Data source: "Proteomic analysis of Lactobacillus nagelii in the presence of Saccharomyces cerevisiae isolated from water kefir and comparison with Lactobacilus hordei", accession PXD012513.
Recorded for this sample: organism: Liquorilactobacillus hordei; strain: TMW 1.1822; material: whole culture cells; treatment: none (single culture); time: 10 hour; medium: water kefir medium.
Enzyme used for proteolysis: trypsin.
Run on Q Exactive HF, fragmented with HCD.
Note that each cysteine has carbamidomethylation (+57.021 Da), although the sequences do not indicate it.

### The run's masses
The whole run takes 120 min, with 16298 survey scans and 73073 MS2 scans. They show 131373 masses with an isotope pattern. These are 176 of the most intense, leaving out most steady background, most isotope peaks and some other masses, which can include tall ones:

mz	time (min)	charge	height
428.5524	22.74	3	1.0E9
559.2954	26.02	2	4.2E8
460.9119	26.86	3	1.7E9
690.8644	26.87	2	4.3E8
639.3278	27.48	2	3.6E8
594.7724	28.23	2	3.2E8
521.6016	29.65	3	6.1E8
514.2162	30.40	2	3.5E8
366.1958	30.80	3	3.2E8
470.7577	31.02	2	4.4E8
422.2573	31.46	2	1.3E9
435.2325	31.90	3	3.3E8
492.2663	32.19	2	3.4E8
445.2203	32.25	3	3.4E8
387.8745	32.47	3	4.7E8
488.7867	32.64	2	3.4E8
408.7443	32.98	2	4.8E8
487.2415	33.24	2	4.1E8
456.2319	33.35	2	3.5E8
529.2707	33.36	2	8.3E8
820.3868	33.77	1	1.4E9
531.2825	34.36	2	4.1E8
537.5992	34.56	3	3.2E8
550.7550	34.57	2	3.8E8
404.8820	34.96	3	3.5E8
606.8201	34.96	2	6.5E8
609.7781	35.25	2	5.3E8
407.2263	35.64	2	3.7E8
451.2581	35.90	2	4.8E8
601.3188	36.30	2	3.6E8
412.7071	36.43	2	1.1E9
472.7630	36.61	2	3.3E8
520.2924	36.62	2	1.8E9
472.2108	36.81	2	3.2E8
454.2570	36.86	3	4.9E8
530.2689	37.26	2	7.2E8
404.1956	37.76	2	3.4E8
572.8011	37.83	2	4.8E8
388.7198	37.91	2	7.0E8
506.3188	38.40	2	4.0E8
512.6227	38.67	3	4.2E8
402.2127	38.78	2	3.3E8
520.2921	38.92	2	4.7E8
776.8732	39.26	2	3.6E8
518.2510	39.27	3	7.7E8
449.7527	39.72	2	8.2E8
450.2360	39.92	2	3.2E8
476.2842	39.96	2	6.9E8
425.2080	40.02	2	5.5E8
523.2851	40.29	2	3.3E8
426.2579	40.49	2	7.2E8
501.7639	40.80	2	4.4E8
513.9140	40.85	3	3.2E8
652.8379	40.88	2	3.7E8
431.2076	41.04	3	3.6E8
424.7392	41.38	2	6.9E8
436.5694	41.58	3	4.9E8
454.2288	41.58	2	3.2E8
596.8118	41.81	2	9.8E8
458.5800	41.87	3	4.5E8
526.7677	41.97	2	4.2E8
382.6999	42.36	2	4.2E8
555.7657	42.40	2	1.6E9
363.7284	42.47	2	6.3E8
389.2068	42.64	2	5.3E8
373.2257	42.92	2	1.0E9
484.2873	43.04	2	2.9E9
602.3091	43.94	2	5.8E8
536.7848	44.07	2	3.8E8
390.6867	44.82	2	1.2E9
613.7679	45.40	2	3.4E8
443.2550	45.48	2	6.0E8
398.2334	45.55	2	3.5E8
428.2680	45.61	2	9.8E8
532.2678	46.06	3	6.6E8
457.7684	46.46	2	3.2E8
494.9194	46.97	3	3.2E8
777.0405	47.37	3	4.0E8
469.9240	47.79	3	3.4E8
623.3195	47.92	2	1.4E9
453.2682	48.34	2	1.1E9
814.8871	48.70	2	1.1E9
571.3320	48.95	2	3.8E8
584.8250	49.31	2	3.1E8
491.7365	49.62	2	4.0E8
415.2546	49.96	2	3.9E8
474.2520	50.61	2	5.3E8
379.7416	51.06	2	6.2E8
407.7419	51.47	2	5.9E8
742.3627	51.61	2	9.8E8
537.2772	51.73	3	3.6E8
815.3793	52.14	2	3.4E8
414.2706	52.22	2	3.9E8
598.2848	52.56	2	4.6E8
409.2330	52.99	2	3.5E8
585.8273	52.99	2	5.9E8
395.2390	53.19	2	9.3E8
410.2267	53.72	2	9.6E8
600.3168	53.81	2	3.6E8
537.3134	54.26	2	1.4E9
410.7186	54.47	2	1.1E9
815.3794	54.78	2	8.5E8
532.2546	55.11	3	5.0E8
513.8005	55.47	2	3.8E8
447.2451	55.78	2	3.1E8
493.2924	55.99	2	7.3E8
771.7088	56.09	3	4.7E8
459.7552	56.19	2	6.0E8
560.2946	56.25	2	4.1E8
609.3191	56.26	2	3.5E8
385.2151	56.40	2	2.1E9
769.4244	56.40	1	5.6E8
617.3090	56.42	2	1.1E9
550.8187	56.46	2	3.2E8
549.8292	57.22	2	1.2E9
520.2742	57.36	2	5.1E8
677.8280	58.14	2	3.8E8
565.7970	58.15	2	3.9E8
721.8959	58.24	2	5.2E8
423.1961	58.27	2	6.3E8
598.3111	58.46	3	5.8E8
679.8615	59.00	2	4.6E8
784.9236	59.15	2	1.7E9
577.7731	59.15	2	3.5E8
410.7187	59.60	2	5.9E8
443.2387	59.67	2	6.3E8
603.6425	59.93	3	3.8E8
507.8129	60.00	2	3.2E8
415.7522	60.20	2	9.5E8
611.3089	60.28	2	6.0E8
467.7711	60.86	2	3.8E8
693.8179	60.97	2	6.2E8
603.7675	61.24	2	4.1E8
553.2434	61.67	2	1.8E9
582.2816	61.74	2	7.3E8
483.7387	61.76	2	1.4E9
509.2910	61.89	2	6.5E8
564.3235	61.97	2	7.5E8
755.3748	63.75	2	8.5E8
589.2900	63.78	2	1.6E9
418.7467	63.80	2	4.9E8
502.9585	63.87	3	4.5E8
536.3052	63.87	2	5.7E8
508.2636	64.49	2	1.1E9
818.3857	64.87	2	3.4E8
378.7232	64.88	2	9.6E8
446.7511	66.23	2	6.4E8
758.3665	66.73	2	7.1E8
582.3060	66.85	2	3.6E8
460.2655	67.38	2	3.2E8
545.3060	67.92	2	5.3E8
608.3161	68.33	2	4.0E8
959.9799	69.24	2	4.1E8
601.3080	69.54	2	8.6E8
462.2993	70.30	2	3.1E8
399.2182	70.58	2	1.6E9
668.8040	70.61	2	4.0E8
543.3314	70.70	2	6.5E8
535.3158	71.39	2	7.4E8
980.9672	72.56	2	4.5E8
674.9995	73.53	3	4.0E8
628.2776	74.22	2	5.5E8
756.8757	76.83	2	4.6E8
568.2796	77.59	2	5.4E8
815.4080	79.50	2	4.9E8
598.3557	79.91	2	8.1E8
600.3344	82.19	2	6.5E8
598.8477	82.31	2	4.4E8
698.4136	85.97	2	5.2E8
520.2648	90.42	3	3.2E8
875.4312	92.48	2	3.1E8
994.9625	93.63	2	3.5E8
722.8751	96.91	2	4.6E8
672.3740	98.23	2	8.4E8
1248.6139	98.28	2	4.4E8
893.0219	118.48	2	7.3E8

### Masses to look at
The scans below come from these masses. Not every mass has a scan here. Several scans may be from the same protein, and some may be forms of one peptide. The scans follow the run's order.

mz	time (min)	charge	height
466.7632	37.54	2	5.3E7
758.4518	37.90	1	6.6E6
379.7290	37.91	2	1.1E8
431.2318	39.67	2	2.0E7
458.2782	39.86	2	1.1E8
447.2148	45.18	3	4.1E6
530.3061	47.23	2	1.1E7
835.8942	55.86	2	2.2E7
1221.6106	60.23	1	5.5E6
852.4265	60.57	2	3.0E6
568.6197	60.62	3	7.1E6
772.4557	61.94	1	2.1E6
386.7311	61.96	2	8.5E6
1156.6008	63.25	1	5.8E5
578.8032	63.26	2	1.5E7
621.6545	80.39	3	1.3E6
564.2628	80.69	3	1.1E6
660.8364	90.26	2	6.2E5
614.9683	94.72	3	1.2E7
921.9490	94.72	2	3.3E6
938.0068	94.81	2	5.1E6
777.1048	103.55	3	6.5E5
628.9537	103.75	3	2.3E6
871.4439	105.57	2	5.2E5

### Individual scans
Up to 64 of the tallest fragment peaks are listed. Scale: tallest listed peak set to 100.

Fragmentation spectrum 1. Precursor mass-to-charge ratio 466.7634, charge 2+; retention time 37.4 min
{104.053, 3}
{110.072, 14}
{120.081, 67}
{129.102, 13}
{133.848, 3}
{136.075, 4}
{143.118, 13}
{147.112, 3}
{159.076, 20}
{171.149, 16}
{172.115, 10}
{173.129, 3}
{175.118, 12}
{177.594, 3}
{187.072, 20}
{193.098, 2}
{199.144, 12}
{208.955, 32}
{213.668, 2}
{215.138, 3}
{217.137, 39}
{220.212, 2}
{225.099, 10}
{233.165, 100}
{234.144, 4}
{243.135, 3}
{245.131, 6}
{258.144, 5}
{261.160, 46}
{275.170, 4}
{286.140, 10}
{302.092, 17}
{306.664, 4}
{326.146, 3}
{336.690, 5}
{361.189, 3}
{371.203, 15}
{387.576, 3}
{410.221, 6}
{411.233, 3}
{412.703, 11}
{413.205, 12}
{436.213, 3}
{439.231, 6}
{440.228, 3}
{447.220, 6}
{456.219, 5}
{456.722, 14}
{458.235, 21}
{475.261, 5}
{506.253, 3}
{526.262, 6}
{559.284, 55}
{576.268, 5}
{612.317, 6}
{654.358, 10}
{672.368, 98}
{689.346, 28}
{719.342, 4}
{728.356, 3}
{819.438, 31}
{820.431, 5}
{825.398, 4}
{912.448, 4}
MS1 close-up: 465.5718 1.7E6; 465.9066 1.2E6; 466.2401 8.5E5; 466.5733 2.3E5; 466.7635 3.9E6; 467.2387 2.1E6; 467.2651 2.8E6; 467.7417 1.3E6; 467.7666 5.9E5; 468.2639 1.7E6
Best match: LFITSHSK
Assignment confidence: 99%
Protein: Phosphosugar isomerase (BSQ49_11780, A0A3S6QSD4, Liquorilactobacillus hordei)
Marked peaks: a2 (233.165), y6 (672.368), immonium F (120.081), y5 (559.284), b2 (261.160), y7 (819.438), y4 (458.235), y3 (371.203), immonium H (110.072), y1-H2O (129.102), internal SH (225.099), y6-H2O (654.358), y7++ (410.221), internal ITSH (439.231), y6++ (336.690), y2 (234.144), internal TSH (326.146), internal IT (215.138), y1 (147.112), y4-H2O (440.228)

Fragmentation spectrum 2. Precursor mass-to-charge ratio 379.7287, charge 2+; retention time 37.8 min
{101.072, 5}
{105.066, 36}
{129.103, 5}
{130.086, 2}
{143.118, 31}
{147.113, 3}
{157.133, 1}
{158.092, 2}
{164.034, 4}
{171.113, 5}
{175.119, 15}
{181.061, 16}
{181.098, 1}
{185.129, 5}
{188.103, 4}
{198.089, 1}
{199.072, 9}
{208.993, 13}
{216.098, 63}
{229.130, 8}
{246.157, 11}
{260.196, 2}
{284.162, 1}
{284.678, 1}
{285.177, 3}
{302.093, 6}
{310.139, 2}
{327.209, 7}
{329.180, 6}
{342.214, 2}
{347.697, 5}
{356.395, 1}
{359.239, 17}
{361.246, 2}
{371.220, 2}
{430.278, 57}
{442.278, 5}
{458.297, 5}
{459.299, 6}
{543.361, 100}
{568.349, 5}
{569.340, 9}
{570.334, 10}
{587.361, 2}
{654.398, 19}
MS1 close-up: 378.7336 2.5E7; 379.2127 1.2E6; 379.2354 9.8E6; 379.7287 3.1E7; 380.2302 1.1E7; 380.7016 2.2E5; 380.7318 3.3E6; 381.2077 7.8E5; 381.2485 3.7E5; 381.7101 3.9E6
Best match: SQLAIAR
Assignment confidence: 99%
Protein: Phosphosugar isomerase (BSQ49_11780, A0A3S6QSD4, Liquorilactobacillus hordei)
Marked peaks: y5 (543.361), b2 (216.098), y4 (430.278), y6-NH3 (654.398), y3 (359.239), y1 (175.119), y2 (246.157), b2-NH3 (199.072), y2-NH3 (229.130), b3 (329.180), immonium Q (101.072), internal LA (185.129), a2 (188.103), y1-NH3 (158.092), y3-NH3 (342.214), prec-NH3++ (371.220), b2-H2O (198.089), internal LA-CO (157.133)

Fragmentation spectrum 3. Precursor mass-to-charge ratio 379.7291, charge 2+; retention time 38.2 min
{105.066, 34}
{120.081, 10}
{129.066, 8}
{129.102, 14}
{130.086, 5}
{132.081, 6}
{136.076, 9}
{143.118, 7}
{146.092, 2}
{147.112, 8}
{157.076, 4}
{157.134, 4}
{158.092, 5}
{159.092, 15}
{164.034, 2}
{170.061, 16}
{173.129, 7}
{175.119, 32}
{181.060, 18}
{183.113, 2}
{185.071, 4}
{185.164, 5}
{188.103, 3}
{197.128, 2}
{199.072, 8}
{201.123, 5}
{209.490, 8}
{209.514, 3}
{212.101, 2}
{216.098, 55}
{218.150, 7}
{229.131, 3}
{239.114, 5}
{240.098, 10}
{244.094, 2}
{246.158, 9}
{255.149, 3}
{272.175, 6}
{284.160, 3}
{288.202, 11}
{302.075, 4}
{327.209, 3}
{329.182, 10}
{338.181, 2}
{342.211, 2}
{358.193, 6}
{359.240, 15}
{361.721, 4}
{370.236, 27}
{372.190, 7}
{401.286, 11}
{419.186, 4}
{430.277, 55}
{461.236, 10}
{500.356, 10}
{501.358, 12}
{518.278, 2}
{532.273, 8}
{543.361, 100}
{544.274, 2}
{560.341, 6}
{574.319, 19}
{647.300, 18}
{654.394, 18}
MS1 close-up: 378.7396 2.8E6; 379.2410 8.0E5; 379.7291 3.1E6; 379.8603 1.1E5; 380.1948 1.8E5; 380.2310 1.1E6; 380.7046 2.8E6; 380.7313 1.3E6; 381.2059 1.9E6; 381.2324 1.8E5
Same precursor as scan 2 and at about the same time. Shared peaks include that scan's b2, b3, y1, y2, y3, y4 and y5.
Best match: SQLAIAR
Assignment confidence: 99%
Protein: Phosphosugar isomerase (BSQ49_11780, A0A3S6QSD4, Liquorilactobacillus hordei)
Marked peaks: y5 (543.361), y4 (430.277), b2 (216.098), y1 (175.119), y6-NH3 (654.394), y3 (359.240), b3 (329.182), y2 (246.158), b2-NH3 (199.072), y1-NH3 (158.092), y2-NH3 (229.131), a2 (188.103), y3-NH3 (342.211)

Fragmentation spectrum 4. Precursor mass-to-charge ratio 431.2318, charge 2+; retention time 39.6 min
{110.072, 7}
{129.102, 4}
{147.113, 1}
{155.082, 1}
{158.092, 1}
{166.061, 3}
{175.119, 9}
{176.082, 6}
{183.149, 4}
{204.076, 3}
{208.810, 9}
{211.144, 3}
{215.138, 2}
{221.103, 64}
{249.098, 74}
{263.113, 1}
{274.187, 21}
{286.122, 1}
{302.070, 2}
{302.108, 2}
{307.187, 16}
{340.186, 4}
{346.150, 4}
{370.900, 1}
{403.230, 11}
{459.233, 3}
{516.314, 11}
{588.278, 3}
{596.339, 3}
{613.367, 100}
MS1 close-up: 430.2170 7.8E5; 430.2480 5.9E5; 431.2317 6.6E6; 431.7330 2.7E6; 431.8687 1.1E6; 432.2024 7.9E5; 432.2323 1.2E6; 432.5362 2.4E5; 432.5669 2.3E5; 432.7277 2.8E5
Best match: [Gln->pyro-Glu]-QHPLEVR
Assignment confidence: 99%
Protein: Phosphosugar isomerase (BSQ49_11780, A0A3S6QSD4, Liquorilactobacillus hordei)
Marked peaks: y5 (613.367), b2 (249.098), a2 (221.103), y2 (274.187), y5++ (307.187), y4 (516.314), y3 (403.230), y1 (175.119), immonium H (110.072), internal PL-CO (183.149), internal PLE (340.186), b3 (346.150), y5-NH3 (596.339), b5 (588.278), b4 (459.233), internal PL (211.144), y1-NH3 (158.092)

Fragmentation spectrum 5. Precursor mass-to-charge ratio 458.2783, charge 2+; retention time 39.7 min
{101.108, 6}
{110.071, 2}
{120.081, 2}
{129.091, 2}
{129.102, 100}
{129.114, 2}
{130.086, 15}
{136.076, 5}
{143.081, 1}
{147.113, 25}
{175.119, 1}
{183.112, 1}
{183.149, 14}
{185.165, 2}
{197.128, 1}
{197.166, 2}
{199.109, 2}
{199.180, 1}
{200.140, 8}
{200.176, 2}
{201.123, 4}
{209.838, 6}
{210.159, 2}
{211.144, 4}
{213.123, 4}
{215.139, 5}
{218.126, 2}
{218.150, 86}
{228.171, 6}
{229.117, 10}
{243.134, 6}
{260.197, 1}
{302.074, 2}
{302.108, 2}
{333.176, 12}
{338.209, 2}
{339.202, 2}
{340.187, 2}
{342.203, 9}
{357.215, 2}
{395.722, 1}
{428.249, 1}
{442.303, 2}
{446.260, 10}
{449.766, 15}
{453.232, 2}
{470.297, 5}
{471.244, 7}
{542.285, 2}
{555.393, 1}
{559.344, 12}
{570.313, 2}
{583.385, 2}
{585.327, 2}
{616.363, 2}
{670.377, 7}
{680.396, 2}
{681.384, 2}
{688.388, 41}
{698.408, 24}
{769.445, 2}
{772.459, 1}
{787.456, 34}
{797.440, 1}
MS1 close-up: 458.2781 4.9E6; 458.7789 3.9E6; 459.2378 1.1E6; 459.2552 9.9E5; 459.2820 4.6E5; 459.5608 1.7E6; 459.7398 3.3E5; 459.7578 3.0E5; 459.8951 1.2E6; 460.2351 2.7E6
Best match: KVEILDAK
Assignment confidence: 99%
Protein: Phosphosugar isomerase (BSQ49_11780, A0A3S6QSD4, Liquorilactobacillus hordei)
Marked peaks: y1-H2O (129.102), y2 (218.150), y6 (688.388), y7 (787.456), y1 (147.113), b6 (698.408), y1-NH3 (130.086), prec-NH3++ (449.766), y5 (559.344), y3 (333.176), internal VE (229.117), y4 (446.260), internal VEI (342.203), y2-H2O (200.140), y6-H2O (670.377), internal EILD (471.244), a1 (101.108), internal EI (243.134), b2 (228.171), internal EI-CO (215.139), b4 (470.297), b2-NH3 (211.144), y2-NH3 (201.123), b3-H2O (339.202), b7 (769.445), b6-NH3 (681.384), b3 (357.215), b3-NH3 (340.187), b5 (583.385), b2-H2O (210.159), a2 (200.176), a4 (442.303), b6-H2O (680.396), y4-H2O (428.249)

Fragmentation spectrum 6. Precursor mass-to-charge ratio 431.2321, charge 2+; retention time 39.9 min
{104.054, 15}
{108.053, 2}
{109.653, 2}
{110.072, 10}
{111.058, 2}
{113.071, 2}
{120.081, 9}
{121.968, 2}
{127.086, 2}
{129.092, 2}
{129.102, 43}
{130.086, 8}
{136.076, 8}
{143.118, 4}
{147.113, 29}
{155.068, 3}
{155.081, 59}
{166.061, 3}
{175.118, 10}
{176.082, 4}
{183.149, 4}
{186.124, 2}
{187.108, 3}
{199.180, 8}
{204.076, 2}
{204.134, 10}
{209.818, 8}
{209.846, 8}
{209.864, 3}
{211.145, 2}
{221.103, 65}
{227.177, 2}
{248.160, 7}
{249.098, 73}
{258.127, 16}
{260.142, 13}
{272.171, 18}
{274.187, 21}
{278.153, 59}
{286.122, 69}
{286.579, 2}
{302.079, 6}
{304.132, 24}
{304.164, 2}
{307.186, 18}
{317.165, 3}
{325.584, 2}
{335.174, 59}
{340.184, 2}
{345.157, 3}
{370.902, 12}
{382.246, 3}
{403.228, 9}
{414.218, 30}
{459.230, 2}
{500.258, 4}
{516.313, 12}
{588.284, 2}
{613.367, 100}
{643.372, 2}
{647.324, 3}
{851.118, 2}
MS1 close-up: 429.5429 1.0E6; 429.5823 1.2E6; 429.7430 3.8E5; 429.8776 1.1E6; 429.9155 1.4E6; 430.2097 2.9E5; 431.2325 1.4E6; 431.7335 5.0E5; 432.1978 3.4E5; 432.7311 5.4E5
Same precursor as scan 4 and at about the same time. The peaks in common include scan 4's b4, b5, y1, y2, y3, y4, y5 and y5++.
Best match: [Gln->pyro-Glu]-QHPLEVR
Assignment confidence: 99%
Protein: Phosphosugar isomerase (BSQ49_11780, A0A3S6QSD4, Liquorilactobacillus hordei)
Marked peaks: y5 (613.367), b2 (249.098), a2 (221.103), b6-H2O++ (335.174), y2 (274.187), y5++ (307.186), y4 (516.313), y1 (175.118), immonium H (110.072), y3 (403.228), internal PL-CO (183.149), b4 (459.230), internal PLE (340.184), b5 (588.284), internal PL (211.145)

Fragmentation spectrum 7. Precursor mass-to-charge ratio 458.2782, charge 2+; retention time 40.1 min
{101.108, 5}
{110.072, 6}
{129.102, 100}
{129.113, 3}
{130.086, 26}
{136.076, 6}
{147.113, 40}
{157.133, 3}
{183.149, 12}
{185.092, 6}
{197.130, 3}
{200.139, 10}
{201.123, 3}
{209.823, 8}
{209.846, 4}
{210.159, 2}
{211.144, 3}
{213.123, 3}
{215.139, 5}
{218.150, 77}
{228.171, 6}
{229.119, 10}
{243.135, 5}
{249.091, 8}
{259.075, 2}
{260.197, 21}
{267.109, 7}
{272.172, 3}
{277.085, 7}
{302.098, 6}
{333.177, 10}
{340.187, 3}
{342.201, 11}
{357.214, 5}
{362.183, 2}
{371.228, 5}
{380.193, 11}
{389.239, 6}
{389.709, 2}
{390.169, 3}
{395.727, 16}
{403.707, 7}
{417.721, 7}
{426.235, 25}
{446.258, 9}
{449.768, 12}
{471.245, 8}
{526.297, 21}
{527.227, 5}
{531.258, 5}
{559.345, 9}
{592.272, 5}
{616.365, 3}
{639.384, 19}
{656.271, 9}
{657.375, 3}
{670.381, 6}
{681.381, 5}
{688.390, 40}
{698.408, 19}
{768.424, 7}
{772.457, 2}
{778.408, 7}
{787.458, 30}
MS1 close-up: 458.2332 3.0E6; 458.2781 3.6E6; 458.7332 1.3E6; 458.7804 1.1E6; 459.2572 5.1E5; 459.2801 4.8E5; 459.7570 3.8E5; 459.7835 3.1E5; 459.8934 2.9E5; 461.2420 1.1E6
Same precursor as scan 5 and at about the same time. Recurring here: that scan's b6, y1, y2, y3, y4, y5, y6 and y7.
Best match: KVEILDAK
Assignment confidence: 99%
Protein: Phosphosugar isomerase (BSQ49_11780, A0A3S6QSD4, Liquorilactobacillus hordei)
Marked peaks: y1-H2O (129.102), y2 (218.150), y1 (147.113), y6 (688.390), y7 (787.458), y1-NH3 (130.086), b6 (698.408), prec-NH3++ (449.768), internal VEI (342.201), y3 (333.177), y2-H2O (200.139), internal VE (229.119), y4 (446.258), y5 (559.345), internal EILD (471.245), y6-H2O (670.381), b2 (228.171), a1 (101.108), b6-NH3 (681.381), internal EI (243.135), b3 (357.214), internal EI-CO (215.139), y2-NH3 (201.123), b3-NH3 (340.187), b2-NH3 (211.144), b2-H2O (210.159)
Another precursor seems to contribute: M[Oxidation]ELHELK (2+, m/z 458.23): y2 (260.197), b2 (277.085), y3 (389.239), b3 (390.169), y4 (526.297), b4 (527.227), y5 (639.384), b5 (656.271), y6 (768.424)

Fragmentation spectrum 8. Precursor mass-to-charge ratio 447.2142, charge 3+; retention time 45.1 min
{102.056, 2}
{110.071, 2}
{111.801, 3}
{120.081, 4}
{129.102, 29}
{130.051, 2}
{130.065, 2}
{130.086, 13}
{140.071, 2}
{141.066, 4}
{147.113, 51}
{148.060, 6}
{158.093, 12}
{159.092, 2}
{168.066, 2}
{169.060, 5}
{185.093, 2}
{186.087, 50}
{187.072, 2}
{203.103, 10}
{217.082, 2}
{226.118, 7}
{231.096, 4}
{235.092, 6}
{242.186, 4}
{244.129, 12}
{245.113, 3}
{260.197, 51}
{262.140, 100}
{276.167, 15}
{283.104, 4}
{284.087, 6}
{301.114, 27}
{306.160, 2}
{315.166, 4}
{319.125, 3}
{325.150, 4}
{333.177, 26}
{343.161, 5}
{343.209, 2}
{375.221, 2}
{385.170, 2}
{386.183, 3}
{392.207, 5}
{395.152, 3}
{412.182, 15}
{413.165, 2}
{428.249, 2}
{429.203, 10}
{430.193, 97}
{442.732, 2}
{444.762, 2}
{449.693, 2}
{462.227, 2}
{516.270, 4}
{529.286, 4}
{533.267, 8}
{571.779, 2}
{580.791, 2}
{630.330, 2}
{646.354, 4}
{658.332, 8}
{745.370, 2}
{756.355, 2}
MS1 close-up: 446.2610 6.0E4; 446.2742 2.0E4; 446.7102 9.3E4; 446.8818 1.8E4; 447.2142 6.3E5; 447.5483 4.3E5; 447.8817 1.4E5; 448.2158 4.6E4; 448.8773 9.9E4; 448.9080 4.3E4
Best match: none found

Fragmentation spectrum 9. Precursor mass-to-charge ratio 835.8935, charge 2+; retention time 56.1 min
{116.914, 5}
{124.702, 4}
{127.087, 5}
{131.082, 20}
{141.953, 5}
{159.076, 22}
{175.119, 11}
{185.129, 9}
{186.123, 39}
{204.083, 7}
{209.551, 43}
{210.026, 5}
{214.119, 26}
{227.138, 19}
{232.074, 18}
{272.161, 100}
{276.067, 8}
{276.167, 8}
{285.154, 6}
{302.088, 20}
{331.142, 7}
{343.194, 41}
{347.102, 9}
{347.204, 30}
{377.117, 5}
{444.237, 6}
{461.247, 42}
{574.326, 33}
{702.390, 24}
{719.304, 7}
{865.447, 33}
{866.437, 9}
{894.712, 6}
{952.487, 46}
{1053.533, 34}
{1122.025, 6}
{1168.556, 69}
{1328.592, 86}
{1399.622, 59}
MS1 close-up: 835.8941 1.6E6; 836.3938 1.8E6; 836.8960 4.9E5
Best match: none found

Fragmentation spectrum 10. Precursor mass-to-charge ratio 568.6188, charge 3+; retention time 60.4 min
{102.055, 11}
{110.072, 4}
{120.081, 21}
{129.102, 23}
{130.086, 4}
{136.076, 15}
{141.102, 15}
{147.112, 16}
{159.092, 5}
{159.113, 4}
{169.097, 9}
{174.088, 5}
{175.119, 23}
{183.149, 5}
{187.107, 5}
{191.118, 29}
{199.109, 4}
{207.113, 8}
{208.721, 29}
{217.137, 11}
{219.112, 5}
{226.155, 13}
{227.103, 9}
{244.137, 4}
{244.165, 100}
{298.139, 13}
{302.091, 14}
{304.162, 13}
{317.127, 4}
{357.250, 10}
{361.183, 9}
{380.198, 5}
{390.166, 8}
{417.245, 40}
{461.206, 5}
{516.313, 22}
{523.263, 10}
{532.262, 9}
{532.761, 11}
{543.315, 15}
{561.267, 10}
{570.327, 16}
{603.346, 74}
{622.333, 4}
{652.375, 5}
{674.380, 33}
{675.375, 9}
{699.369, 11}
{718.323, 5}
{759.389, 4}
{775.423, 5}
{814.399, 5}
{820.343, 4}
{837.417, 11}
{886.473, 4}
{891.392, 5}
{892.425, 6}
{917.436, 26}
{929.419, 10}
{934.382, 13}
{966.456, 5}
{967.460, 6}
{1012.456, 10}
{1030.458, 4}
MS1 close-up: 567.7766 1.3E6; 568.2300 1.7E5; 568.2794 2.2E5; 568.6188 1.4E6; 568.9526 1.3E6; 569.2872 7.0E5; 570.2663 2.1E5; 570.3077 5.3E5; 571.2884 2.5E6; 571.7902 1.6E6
Best match: KVENVEDDTASVLER
Assignment confidence: 99%
Protein: PIN domain-containing protein (BSQ49_02765, A0A3S6QML5, Liquorilactobacillus hordei)
Marked peaks: y5 (603.346), y3 (417.245), y6 (674.380), y1 (175.119), y4 (516.313), b5 (570.327), y2 (304.162), b6 (699.369), immonium E (102.055), b8 (929.419), b9-H2O (1012.456), b7 (814.399), y7 (775.423), b9 (1030.458)

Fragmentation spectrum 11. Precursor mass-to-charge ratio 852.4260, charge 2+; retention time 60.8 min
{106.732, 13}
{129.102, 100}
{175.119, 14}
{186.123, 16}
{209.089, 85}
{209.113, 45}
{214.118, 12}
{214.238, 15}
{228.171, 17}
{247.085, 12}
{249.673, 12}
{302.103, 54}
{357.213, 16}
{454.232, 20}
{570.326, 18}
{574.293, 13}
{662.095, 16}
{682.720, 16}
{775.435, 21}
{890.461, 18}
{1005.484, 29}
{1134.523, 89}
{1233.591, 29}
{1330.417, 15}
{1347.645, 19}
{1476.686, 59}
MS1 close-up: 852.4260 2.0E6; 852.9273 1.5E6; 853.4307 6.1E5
Same neutral mass as scan 10, in a different charge state and at about the same time. Recurring here: scan 10's b5, y1 and y7.
Best match: KVENVEDDTASVLER
Assignment confidence: 99%
Protein: PIN domain-containing protein (BSQ49_02765, A0A3S6QML5, Liquorilactobacillus hordei)
Marked peaks: y10 (1134.523), y13 (1476.686), y11 (1233.591), y9 (1005.484), y7 (775.435), b4-NH3 (454.232), y12 (1347.645), y8 (890.461), b5 (570.326), b2 (228.171), b3 (357.213), internal NV-CO (186.123), y1 (175.119), internal NV (214.118)

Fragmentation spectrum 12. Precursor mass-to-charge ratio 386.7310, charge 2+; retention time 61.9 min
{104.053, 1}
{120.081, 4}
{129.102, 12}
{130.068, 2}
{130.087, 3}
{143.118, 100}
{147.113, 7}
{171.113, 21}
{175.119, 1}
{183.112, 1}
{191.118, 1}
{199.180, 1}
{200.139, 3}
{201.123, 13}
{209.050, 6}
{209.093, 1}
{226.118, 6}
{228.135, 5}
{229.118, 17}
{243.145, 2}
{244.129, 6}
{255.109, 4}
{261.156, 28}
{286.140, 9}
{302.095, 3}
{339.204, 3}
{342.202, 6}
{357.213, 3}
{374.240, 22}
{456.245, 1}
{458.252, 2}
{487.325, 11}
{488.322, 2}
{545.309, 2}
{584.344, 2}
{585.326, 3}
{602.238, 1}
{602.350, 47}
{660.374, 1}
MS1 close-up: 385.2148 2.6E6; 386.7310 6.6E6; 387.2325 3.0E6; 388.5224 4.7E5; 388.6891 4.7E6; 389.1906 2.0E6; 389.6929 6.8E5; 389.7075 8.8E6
Best match: GLDILNK
Assignment confidence: 99%
Protein: PIN domain-containing protein (BSQ49_02765, A0A3S6QML5, Liquorilactobacillus hordei)
Marked peaks: a2 (143.118), y5 (602.350), y2 (261.156), y3 (374.240), b2 (171.113), internal LD (229.118), internal LD-CO (201.123), y1-H2O (129.102), y4 (487.325), b3 (286.140), y1 (147.113), y2-NH3 (244.129), internal LDI (342.202), internal LN (228.135), y5-NH3 (585.326), y3-NH3 (357.213), y1-NH3 (130.087), internal LN-CO (200.139), y2-H2O (243.145), y5-H2O (584.344), internal DILN (456.245)

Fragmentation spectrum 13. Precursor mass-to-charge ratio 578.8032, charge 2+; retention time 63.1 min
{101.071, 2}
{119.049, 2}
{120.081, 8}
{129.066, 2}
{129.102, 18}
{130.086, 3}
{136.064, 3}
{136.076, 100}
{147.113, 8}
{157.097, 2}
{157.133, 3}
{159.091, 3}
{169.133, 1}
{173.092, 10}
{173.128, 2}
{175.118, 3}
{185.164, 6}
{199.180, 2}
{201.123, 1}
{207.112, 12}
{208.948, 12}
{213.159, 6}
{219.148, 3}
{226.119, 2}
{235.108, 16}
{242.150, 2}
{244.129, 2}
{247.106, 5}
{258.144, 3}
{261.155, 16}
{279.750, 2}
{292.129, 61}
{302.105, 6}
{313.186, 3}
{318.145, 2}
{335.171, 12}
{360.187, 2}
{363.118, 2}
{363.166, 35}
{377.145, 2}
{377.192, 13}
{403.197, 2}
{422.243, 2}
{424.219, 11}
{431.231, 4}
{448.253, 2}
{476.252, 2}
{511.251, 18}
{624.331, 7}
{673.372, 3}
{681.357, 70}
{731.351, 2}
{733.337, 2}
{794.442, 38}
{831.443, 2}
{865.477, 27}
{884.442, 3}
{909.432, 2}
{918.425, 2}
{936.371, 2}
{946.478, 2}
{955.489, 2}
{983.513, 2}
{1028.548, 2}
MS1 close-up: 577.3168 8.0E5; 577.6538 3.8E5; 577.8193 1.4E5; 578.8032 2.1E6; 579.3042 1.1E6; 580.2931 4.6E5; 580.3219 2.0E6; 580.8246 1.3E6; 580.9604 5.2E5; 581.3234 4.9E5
Best match: GAYAIGLSYNK
Assignment confidence: 99%
Protein: Phosphosugar isomerase (BSQ49_11780, A0A3S6QSD4, Liquorilactobacillus hordei)
Marked peaks: immonium Y (136.076), y6 (681.357), b3 (292.129), y7 (794.442), b4 (363.166), y8 (865.477), y4 (511.251), y1-H2O (129.102), y2 (261.155), internal AY (235.108), internal AY-CO (207.112), a4 (335.171), y3 (424.219), y1 (147.113), y5 (624.331), y1-NH3 (130.086), internal GLS (258.144), internal AIG (242.150), a2 (101.071), b5 (476.252), a5 (448.253), y9 (1028.548), b2 (129.066), internal LS-CO (173.128), y2-NH3 (244.129), internal LS (201.123)

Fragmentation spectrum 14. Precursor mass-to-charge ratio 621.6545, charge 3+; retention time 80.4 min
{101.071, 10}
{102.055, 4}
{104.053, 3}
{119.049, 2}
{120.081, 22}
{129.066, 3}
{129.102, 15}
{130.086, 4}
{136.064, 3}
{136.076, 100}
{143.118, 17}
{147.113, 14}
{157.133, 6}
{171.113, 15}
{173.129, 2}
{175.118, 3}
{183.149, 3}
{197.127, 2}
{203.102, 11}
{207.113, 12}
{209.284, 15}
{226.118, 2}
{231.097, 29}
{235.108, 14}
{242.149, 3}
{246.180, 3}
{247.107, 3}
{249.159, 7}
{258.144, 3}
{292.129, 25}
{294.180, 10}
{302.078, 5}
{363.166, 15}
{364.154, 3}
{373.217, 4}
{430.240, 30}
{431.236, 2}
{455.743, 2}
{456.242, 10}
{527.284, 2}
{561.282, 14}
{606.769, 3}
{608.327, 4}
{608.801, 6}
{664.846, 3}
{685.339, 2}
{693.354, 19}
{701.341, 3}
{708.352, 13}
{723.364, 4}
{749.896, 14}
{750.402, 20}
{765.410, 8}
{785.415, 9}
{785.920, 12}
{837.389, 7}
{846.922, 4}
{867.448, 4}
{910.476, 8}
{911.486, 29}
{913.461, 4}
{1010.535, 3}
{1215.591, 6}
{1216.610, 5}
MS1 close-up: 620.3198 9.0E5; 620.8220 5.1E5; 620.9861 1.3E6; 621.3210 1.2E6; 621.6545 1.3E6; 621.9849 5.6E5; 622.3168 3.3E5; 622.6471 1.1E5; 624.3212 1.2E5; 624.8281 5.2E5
Best match: GAYAIGLSYNKDSNLFK as its M+2 isotope
Assignment confidence: 99%
Protein: Phosphosugar isomerase (BSQ49_11780, A0A3S6QSD4, Liquorilactobacillus hordei)
Marked peaks: immonium Y (136.076), b3 (292.129), immonium F (120.081), y13++ isotope (750.402), y12++ (693.354), internal IG-CO (143.118), internal IG (171.113), b4 (363.166), y1-H2O (129.102), y13++ (749.896), b11-NH3++ (561.282), internal AY (235.108), y1 (147.113), internal AY-CO (207.113), y14++ isotope (785.920), a2 (101.071), y2 (294.180), y14++ (785.415), y10 (1215.591), y1-NH3 (130.086), y6 (723.364), internal GLS (258.144), internal AIG (242.149), b2 (129.066), y11++ (664.846)

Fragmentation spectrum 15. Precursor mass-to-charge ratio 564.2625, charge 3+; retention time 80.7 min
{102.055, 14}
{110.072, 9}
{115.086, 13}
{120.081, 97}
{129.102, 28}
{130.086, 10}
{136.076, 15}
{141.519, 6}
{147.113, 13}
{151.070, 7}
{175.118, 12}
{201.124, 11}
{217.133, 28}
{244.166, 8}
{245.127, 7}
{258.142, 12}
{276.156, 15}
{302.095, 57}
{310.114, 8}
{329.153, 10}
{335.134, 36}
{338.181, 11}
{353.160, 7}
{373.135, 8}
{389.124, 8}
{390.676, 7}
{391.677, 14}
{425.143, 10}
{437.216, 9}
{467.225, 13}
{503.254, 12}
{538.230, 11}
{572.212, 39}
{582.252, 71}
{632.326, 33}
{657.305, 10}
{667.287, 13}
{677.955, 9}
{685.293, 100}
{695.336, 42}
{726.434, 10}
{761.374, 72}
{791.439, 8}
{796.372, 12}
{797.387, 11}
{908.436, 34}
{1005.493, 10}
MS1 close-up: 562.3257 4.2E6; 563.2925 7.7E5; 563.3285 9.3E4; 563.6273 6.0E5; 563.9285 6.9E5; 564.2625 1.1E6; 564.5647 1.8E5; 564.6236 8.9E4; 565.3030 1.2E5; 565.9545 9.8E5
Best match: none found

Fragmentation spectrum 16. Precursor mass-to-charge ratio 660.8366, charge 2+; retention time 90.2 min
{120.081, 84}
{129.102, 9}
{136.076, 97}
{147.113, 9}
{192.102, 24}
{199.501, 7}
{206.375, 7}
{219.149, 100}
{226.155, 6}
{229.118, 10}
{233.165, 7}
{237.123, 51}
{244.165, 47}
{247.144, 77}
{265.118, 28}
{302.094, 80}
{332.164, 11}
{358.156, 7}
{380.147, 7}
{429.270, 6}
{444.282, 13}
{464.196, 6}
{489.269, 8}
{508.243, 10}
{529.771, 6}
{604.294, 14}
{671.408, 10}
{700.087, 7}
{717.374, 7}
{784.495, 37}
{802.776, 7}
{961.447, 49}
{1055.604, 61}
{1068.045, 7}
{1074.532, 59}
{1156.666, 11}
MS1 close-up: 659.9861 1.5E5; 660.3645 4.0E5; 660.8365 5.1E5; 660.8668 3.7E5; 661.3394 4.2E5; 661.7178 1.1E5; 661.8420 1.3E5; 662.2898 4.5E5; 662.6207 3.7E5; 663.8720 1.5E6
Best match: VFLDELDNIDK
Assignment confidence: 99%
Protein: Phosphosugar isomerase (BSQ49_11780, A0A3S6QSD4, Liquorilactobacillus hordei)
Marked peaks: a2 (219.149), immonium F (120.081), b2 (247.144), y9 (1074.532), y8 (961.447), b5 (604.294), internal LD (229.118), y1 (147.113), y1-H2O (129.102), y4 (489.269)
Another precursor seems to contribute: YTDGVLNISLPK (2+, m/z 660.36): y2 (244.165), b2 (265.118), b3 (380.147), y4 (444.282), y6 (671.408), y7 (784.495), y10 (1055.604)

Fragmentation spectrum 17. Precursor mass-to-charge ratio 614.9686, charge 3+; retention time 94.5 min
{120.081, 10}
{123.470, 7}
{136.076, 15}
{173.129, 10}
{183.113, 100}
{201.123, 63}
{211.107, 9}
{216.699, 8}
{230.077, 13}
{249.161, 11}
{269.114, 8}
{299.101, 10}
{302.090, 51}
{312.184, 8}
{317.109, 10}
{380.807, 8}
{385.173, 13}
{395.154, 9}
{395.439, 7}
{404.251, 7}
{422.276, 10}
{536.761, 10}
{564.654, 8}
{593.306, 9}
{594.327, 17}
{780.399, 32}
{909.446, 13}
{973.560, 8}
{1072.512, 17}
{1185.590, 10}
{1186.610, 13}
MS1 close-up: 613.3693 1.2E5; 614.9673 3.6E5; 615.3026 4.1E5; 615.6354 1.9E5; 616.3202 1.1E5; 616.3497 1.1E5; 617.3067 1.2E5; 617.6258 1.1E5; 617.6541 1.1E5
Best match: EVDNSILYEWGDKFK
Assignment confidence: 90%
Protein: Phosphosugar isomerase (BSQ49_11780, A0A3S6QSD4, Liquorilactobacillus hordei)
Marked peaks: a2 (201.123), y6 (780.399), y5 (594.327), y8 (1072.512), immonium Y (136.076), y7 (909.446), internal DN (230.077), y9 (1185.590), y8++ (536.761), internal DNS-H2O (299.101), internal DNS (317.109), immonium F (120.081), y3 (422.276), y9++ (593.306), b2-H2O (211.107)

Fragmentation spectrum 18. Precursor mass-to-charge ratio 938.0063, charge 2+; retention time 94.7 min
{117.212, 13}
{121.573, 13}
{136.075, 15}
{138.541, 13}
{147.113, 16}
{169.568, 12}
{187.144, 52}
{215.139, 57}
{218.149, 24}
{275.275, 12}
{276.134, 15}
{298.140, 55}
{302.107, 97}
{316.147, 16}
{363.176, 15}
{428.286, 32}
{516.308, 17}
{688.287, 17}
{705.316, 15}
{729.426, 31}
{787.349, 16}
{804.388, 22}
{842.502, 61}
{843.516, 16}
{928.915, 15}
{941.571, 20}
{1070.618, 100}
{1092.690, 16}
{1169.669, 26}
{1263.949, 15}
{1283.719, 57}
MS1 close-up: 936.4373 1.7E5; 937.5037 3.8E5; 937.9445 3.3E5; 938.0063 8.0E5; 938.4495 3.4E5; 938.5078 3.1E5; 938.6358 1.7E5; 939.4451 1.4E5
Best match: VSEFQNVEVLNVNALAK as its M+1 isotope
Assignment confidence: 99%
Protein: PIN domain-containing protein (BSQ49_02765, A0A3S6QML5, Liquorilactobacillus hordei)
Marked peaks: y10 (1070.618), y8 (842.502), y12 (1283.719), b3-H2O (298.140), y7 (729.426), y11 (1169.669), y2 (218.149), b7 (804.388), y9 (941.571), y5 (516.308), b6-NH3 (688.287), b7-NH3 (787.349), b3 (316.147), y1 (147.113), b6 (705.316), internal FQ (276.134)

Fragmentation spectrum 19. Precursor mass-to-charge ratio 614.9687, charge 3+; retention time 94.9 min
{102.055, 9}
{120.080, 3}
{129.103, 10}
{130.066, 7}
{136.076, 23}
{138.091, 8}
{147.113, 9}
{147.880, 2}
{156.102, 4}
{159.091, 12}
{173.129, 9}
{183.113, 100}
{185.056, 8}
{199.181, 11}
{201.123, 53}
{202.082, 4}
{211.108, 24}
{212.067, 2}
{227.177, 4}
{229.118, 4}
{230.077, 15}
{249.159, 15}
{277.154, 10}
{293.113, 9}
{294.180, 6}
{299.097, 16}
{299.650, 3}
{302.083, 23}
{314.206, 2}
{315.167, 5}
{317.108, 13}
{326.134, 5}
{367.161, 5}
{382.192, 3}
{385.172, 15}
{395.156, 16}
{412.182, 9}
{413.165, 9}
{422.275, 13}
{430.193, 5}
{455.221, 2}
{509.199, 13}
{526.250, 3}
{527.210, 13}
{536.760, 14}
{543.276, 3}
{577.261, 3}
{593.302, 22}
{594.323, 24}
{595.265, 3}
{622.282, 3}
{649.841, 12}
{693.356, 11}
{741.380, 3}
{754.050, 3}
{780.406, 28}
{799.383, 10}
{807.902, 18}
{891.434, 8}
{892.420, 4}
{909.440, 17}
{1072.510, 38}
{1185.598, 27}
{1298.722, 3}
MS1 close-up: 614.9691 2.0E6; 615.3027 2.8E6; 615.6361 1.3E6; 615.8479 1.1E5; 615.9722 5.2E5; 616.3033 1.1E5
The same precursor as scan 17 and at about the same time. The peaks in common include scan 17's y3, y5, y6, y7, y8, y8++, y9 and y9++.
Best match: EVDNSILYEWGDKFK
Assignment confidence: 99%
Protein: Phosphosugar isomerase (BSQ49_11780, A0A3S6QSD4, Liquorilactobacillus hordei)
Marked peaks: a2 (201.123), y8 (1072.510), y6 (780.406), y9 (1185.598), b2-H2O (211.108), y5 (594.323), immonium Y (136.076), y9++ (593.302), y13++ (807.902), y7 (909.440), internal DNS-H2O (299.097), internal DN (230.077), y8++ (536.760), internal DNS (317.108), b5-H2O (527.210), y3 (422.275), immonium W (159.091), y10++ (649.841), y11++ (693.356), internal IL-CO (199.181), y1-H2O (129.103), y2-NH3 (277.154), y13-NH3++ (799.383), a1 (102.055), y1 (147.113), internal YE (293.113), y7-H2O (891.434), y2 (294.180), b3-H2O (326.134), internal DNSI (430.193), internal NSI (315.167), internal IL (227.177), internal NS (202.082), y7-NH3 (892.420), b2 (229.118), y6-NH3++ (382.192), y12-H2O++ (741.380), immonium F (120.080), y7++ (455.221), internal SIL (314.206)

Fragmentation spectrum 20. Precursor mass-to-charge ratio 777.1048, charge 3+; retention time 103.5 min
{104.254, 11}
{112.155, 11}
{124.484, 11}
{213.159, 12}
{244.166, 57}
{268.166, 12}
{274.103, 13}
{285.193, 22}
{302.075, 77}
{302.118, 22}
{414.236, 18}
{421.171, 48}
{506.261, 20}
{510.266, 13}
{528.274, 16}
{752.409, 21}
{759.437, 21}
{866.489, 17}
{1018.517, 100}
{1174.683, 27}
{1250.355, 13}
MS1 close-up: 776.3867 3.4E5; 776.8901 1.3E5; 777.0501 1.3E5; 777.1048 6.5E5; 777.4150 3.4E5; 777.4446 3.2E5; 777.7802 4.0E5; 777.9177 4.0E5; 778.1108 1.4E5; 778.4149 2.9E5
Best match: unknown

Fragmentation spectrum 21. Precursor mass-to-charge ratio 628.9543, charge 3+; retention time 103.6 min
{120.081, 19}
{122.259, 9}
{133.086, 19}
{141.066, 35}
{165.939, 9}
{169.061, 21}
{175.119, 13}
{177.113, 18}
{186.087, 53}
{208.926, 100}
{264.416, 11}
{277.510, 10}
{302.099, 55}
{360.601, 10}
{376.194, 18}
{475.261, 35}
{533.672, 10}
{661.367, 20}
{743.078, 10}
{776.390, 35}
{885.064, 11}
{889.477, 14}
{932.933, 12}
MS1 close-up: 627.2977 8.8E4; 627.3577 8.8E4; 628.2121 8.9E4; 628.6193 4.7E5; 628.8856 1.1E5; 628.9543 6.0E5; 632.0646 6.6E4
Best match: unassigned

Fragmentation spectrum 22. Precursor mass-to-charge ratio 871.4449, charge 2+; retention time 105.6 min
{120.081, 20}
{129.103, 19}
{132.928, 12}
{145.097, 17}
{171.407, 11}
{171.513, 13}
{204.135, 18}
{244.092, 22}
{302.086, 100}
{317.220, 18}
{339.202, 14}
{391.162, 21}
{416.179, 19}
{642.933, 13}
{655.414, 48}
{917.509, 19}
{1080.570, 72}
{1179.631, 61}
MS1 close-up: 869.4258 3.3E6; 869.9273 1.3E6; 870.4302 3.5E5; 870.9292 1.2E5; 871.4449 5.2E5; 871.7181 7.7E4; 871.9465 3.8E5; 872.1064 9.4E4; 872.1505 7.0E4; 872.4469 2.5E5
Best match: TANEFVYDFPIQLGK
Assignment confidence: 99%
Protein: Phosphosugar isomerase (BSQ49_11780, A0A3S6QSD4, Liquorilactobacillus hordei)
Marked peaks: y9 (1080.570), y10 (1179.631), y6 (655.414), internal NE (244.092), internal NEF (391.162), immonium F (120.081), y1-H2O (129.103), b4 (416.179), y8 (917.509), y3 (317.220), y2 (204.135), a2 (145.097), internal PIQ (339.202)

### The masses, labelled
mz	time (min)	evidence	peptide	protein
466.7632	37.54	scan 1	LFITSHSK	Phosphosugar isomerase (A0A3S6QSD4)
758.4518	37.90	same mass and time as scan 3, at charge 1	SQLAIAR	Phosphosugar isomerase (A0A3S6QSD4)
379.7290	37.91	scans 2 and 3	SQLAIAR	Phosphosugar isomerase (A0A3S6QSD4)
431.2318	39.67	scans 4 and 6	[Gln->pyro-Glu]-QHPLEVR	Phosphosugar isomerase (A0A3S6QSD4)
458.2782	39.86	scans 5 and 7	KVEILDAK	Phosphosugar isomerase (A0A3S6QSD4)
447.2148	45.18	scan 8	unknown	-
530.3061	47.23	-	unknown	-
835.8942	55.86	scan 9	unknown	-
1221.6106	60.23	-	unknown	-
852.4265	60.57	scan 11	KVENVEDDTASVLER	PIN domain-containing protein (A0A3S6QML5)
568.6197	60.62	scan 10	KVENVEDDTASVLER	PIN domain-containing protein (A0A3S6QML5)
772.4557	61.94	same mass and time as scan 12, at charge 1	GLDILNK	PIN domain-containing protein (A0A3S6QML5)
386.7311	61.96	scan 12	GLDILNK	PIN domain-containing protein (A0A3S6QML5)
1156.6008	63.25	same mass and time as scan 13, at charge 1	GAYAIGLSYNK	Phosphosugar isomerase (A0A3S6QSD4)
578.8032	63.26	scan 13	GAYAIGLSYNK	Phosphosugar isomerase (A0A3S6QSD4)
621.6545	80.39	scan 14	GAYAIGLSYNKDSNLFK as its M+2 isotope	Phosphosugar isomerase (A0A3S6QSD4)
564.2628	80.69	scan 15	unknown	-
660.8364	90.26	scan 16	VFLDELDNIDK	Phosphosugar isomerase (A0A3S6QSD4)
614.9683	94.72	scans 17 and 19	EVDNSILYEWGDKFK	Phosphosugar isomerase (A0A3S6QSD4)
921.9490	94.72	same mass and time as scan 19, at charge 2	EVDNSILYEWGDKFK	Phosphosugar isomerase (A0A3S6QSD4)
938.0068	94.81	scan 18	VSEFQNVEVLNVNALAK as its M+1 isotope	PIN domain-containing protein (A0A3S6QML5)
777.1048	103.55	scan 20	unknown	-
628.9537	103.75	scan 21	unknown	-
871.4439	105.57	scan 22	TANEFVYDFPIQLGK	Phosphosugar isomerase (A0A3S6QSD4)

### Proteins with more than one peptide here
- Scans 1, 2, 3, 4, 5, 6, 7, 13, 14, 16, 17, 19 and 22: 9 peptides of Phosphosugar isomerase (BSQ49_11780, A0A3S6QSD4, Liquorilactobacillus hordei). These scans cover residues 40-54, 81-112, 140-150, 244-259 and 288-301 of its 309 residues.
- Scans 10, 11, 12 and 18: 3 peptides of PIN domain-containing protein (BSQ49_02765, A0A3S6QML5, Liquorilactobacillus hordei). These scans cover residues 150-164, 227-233 and 280-296 of its 376 residues.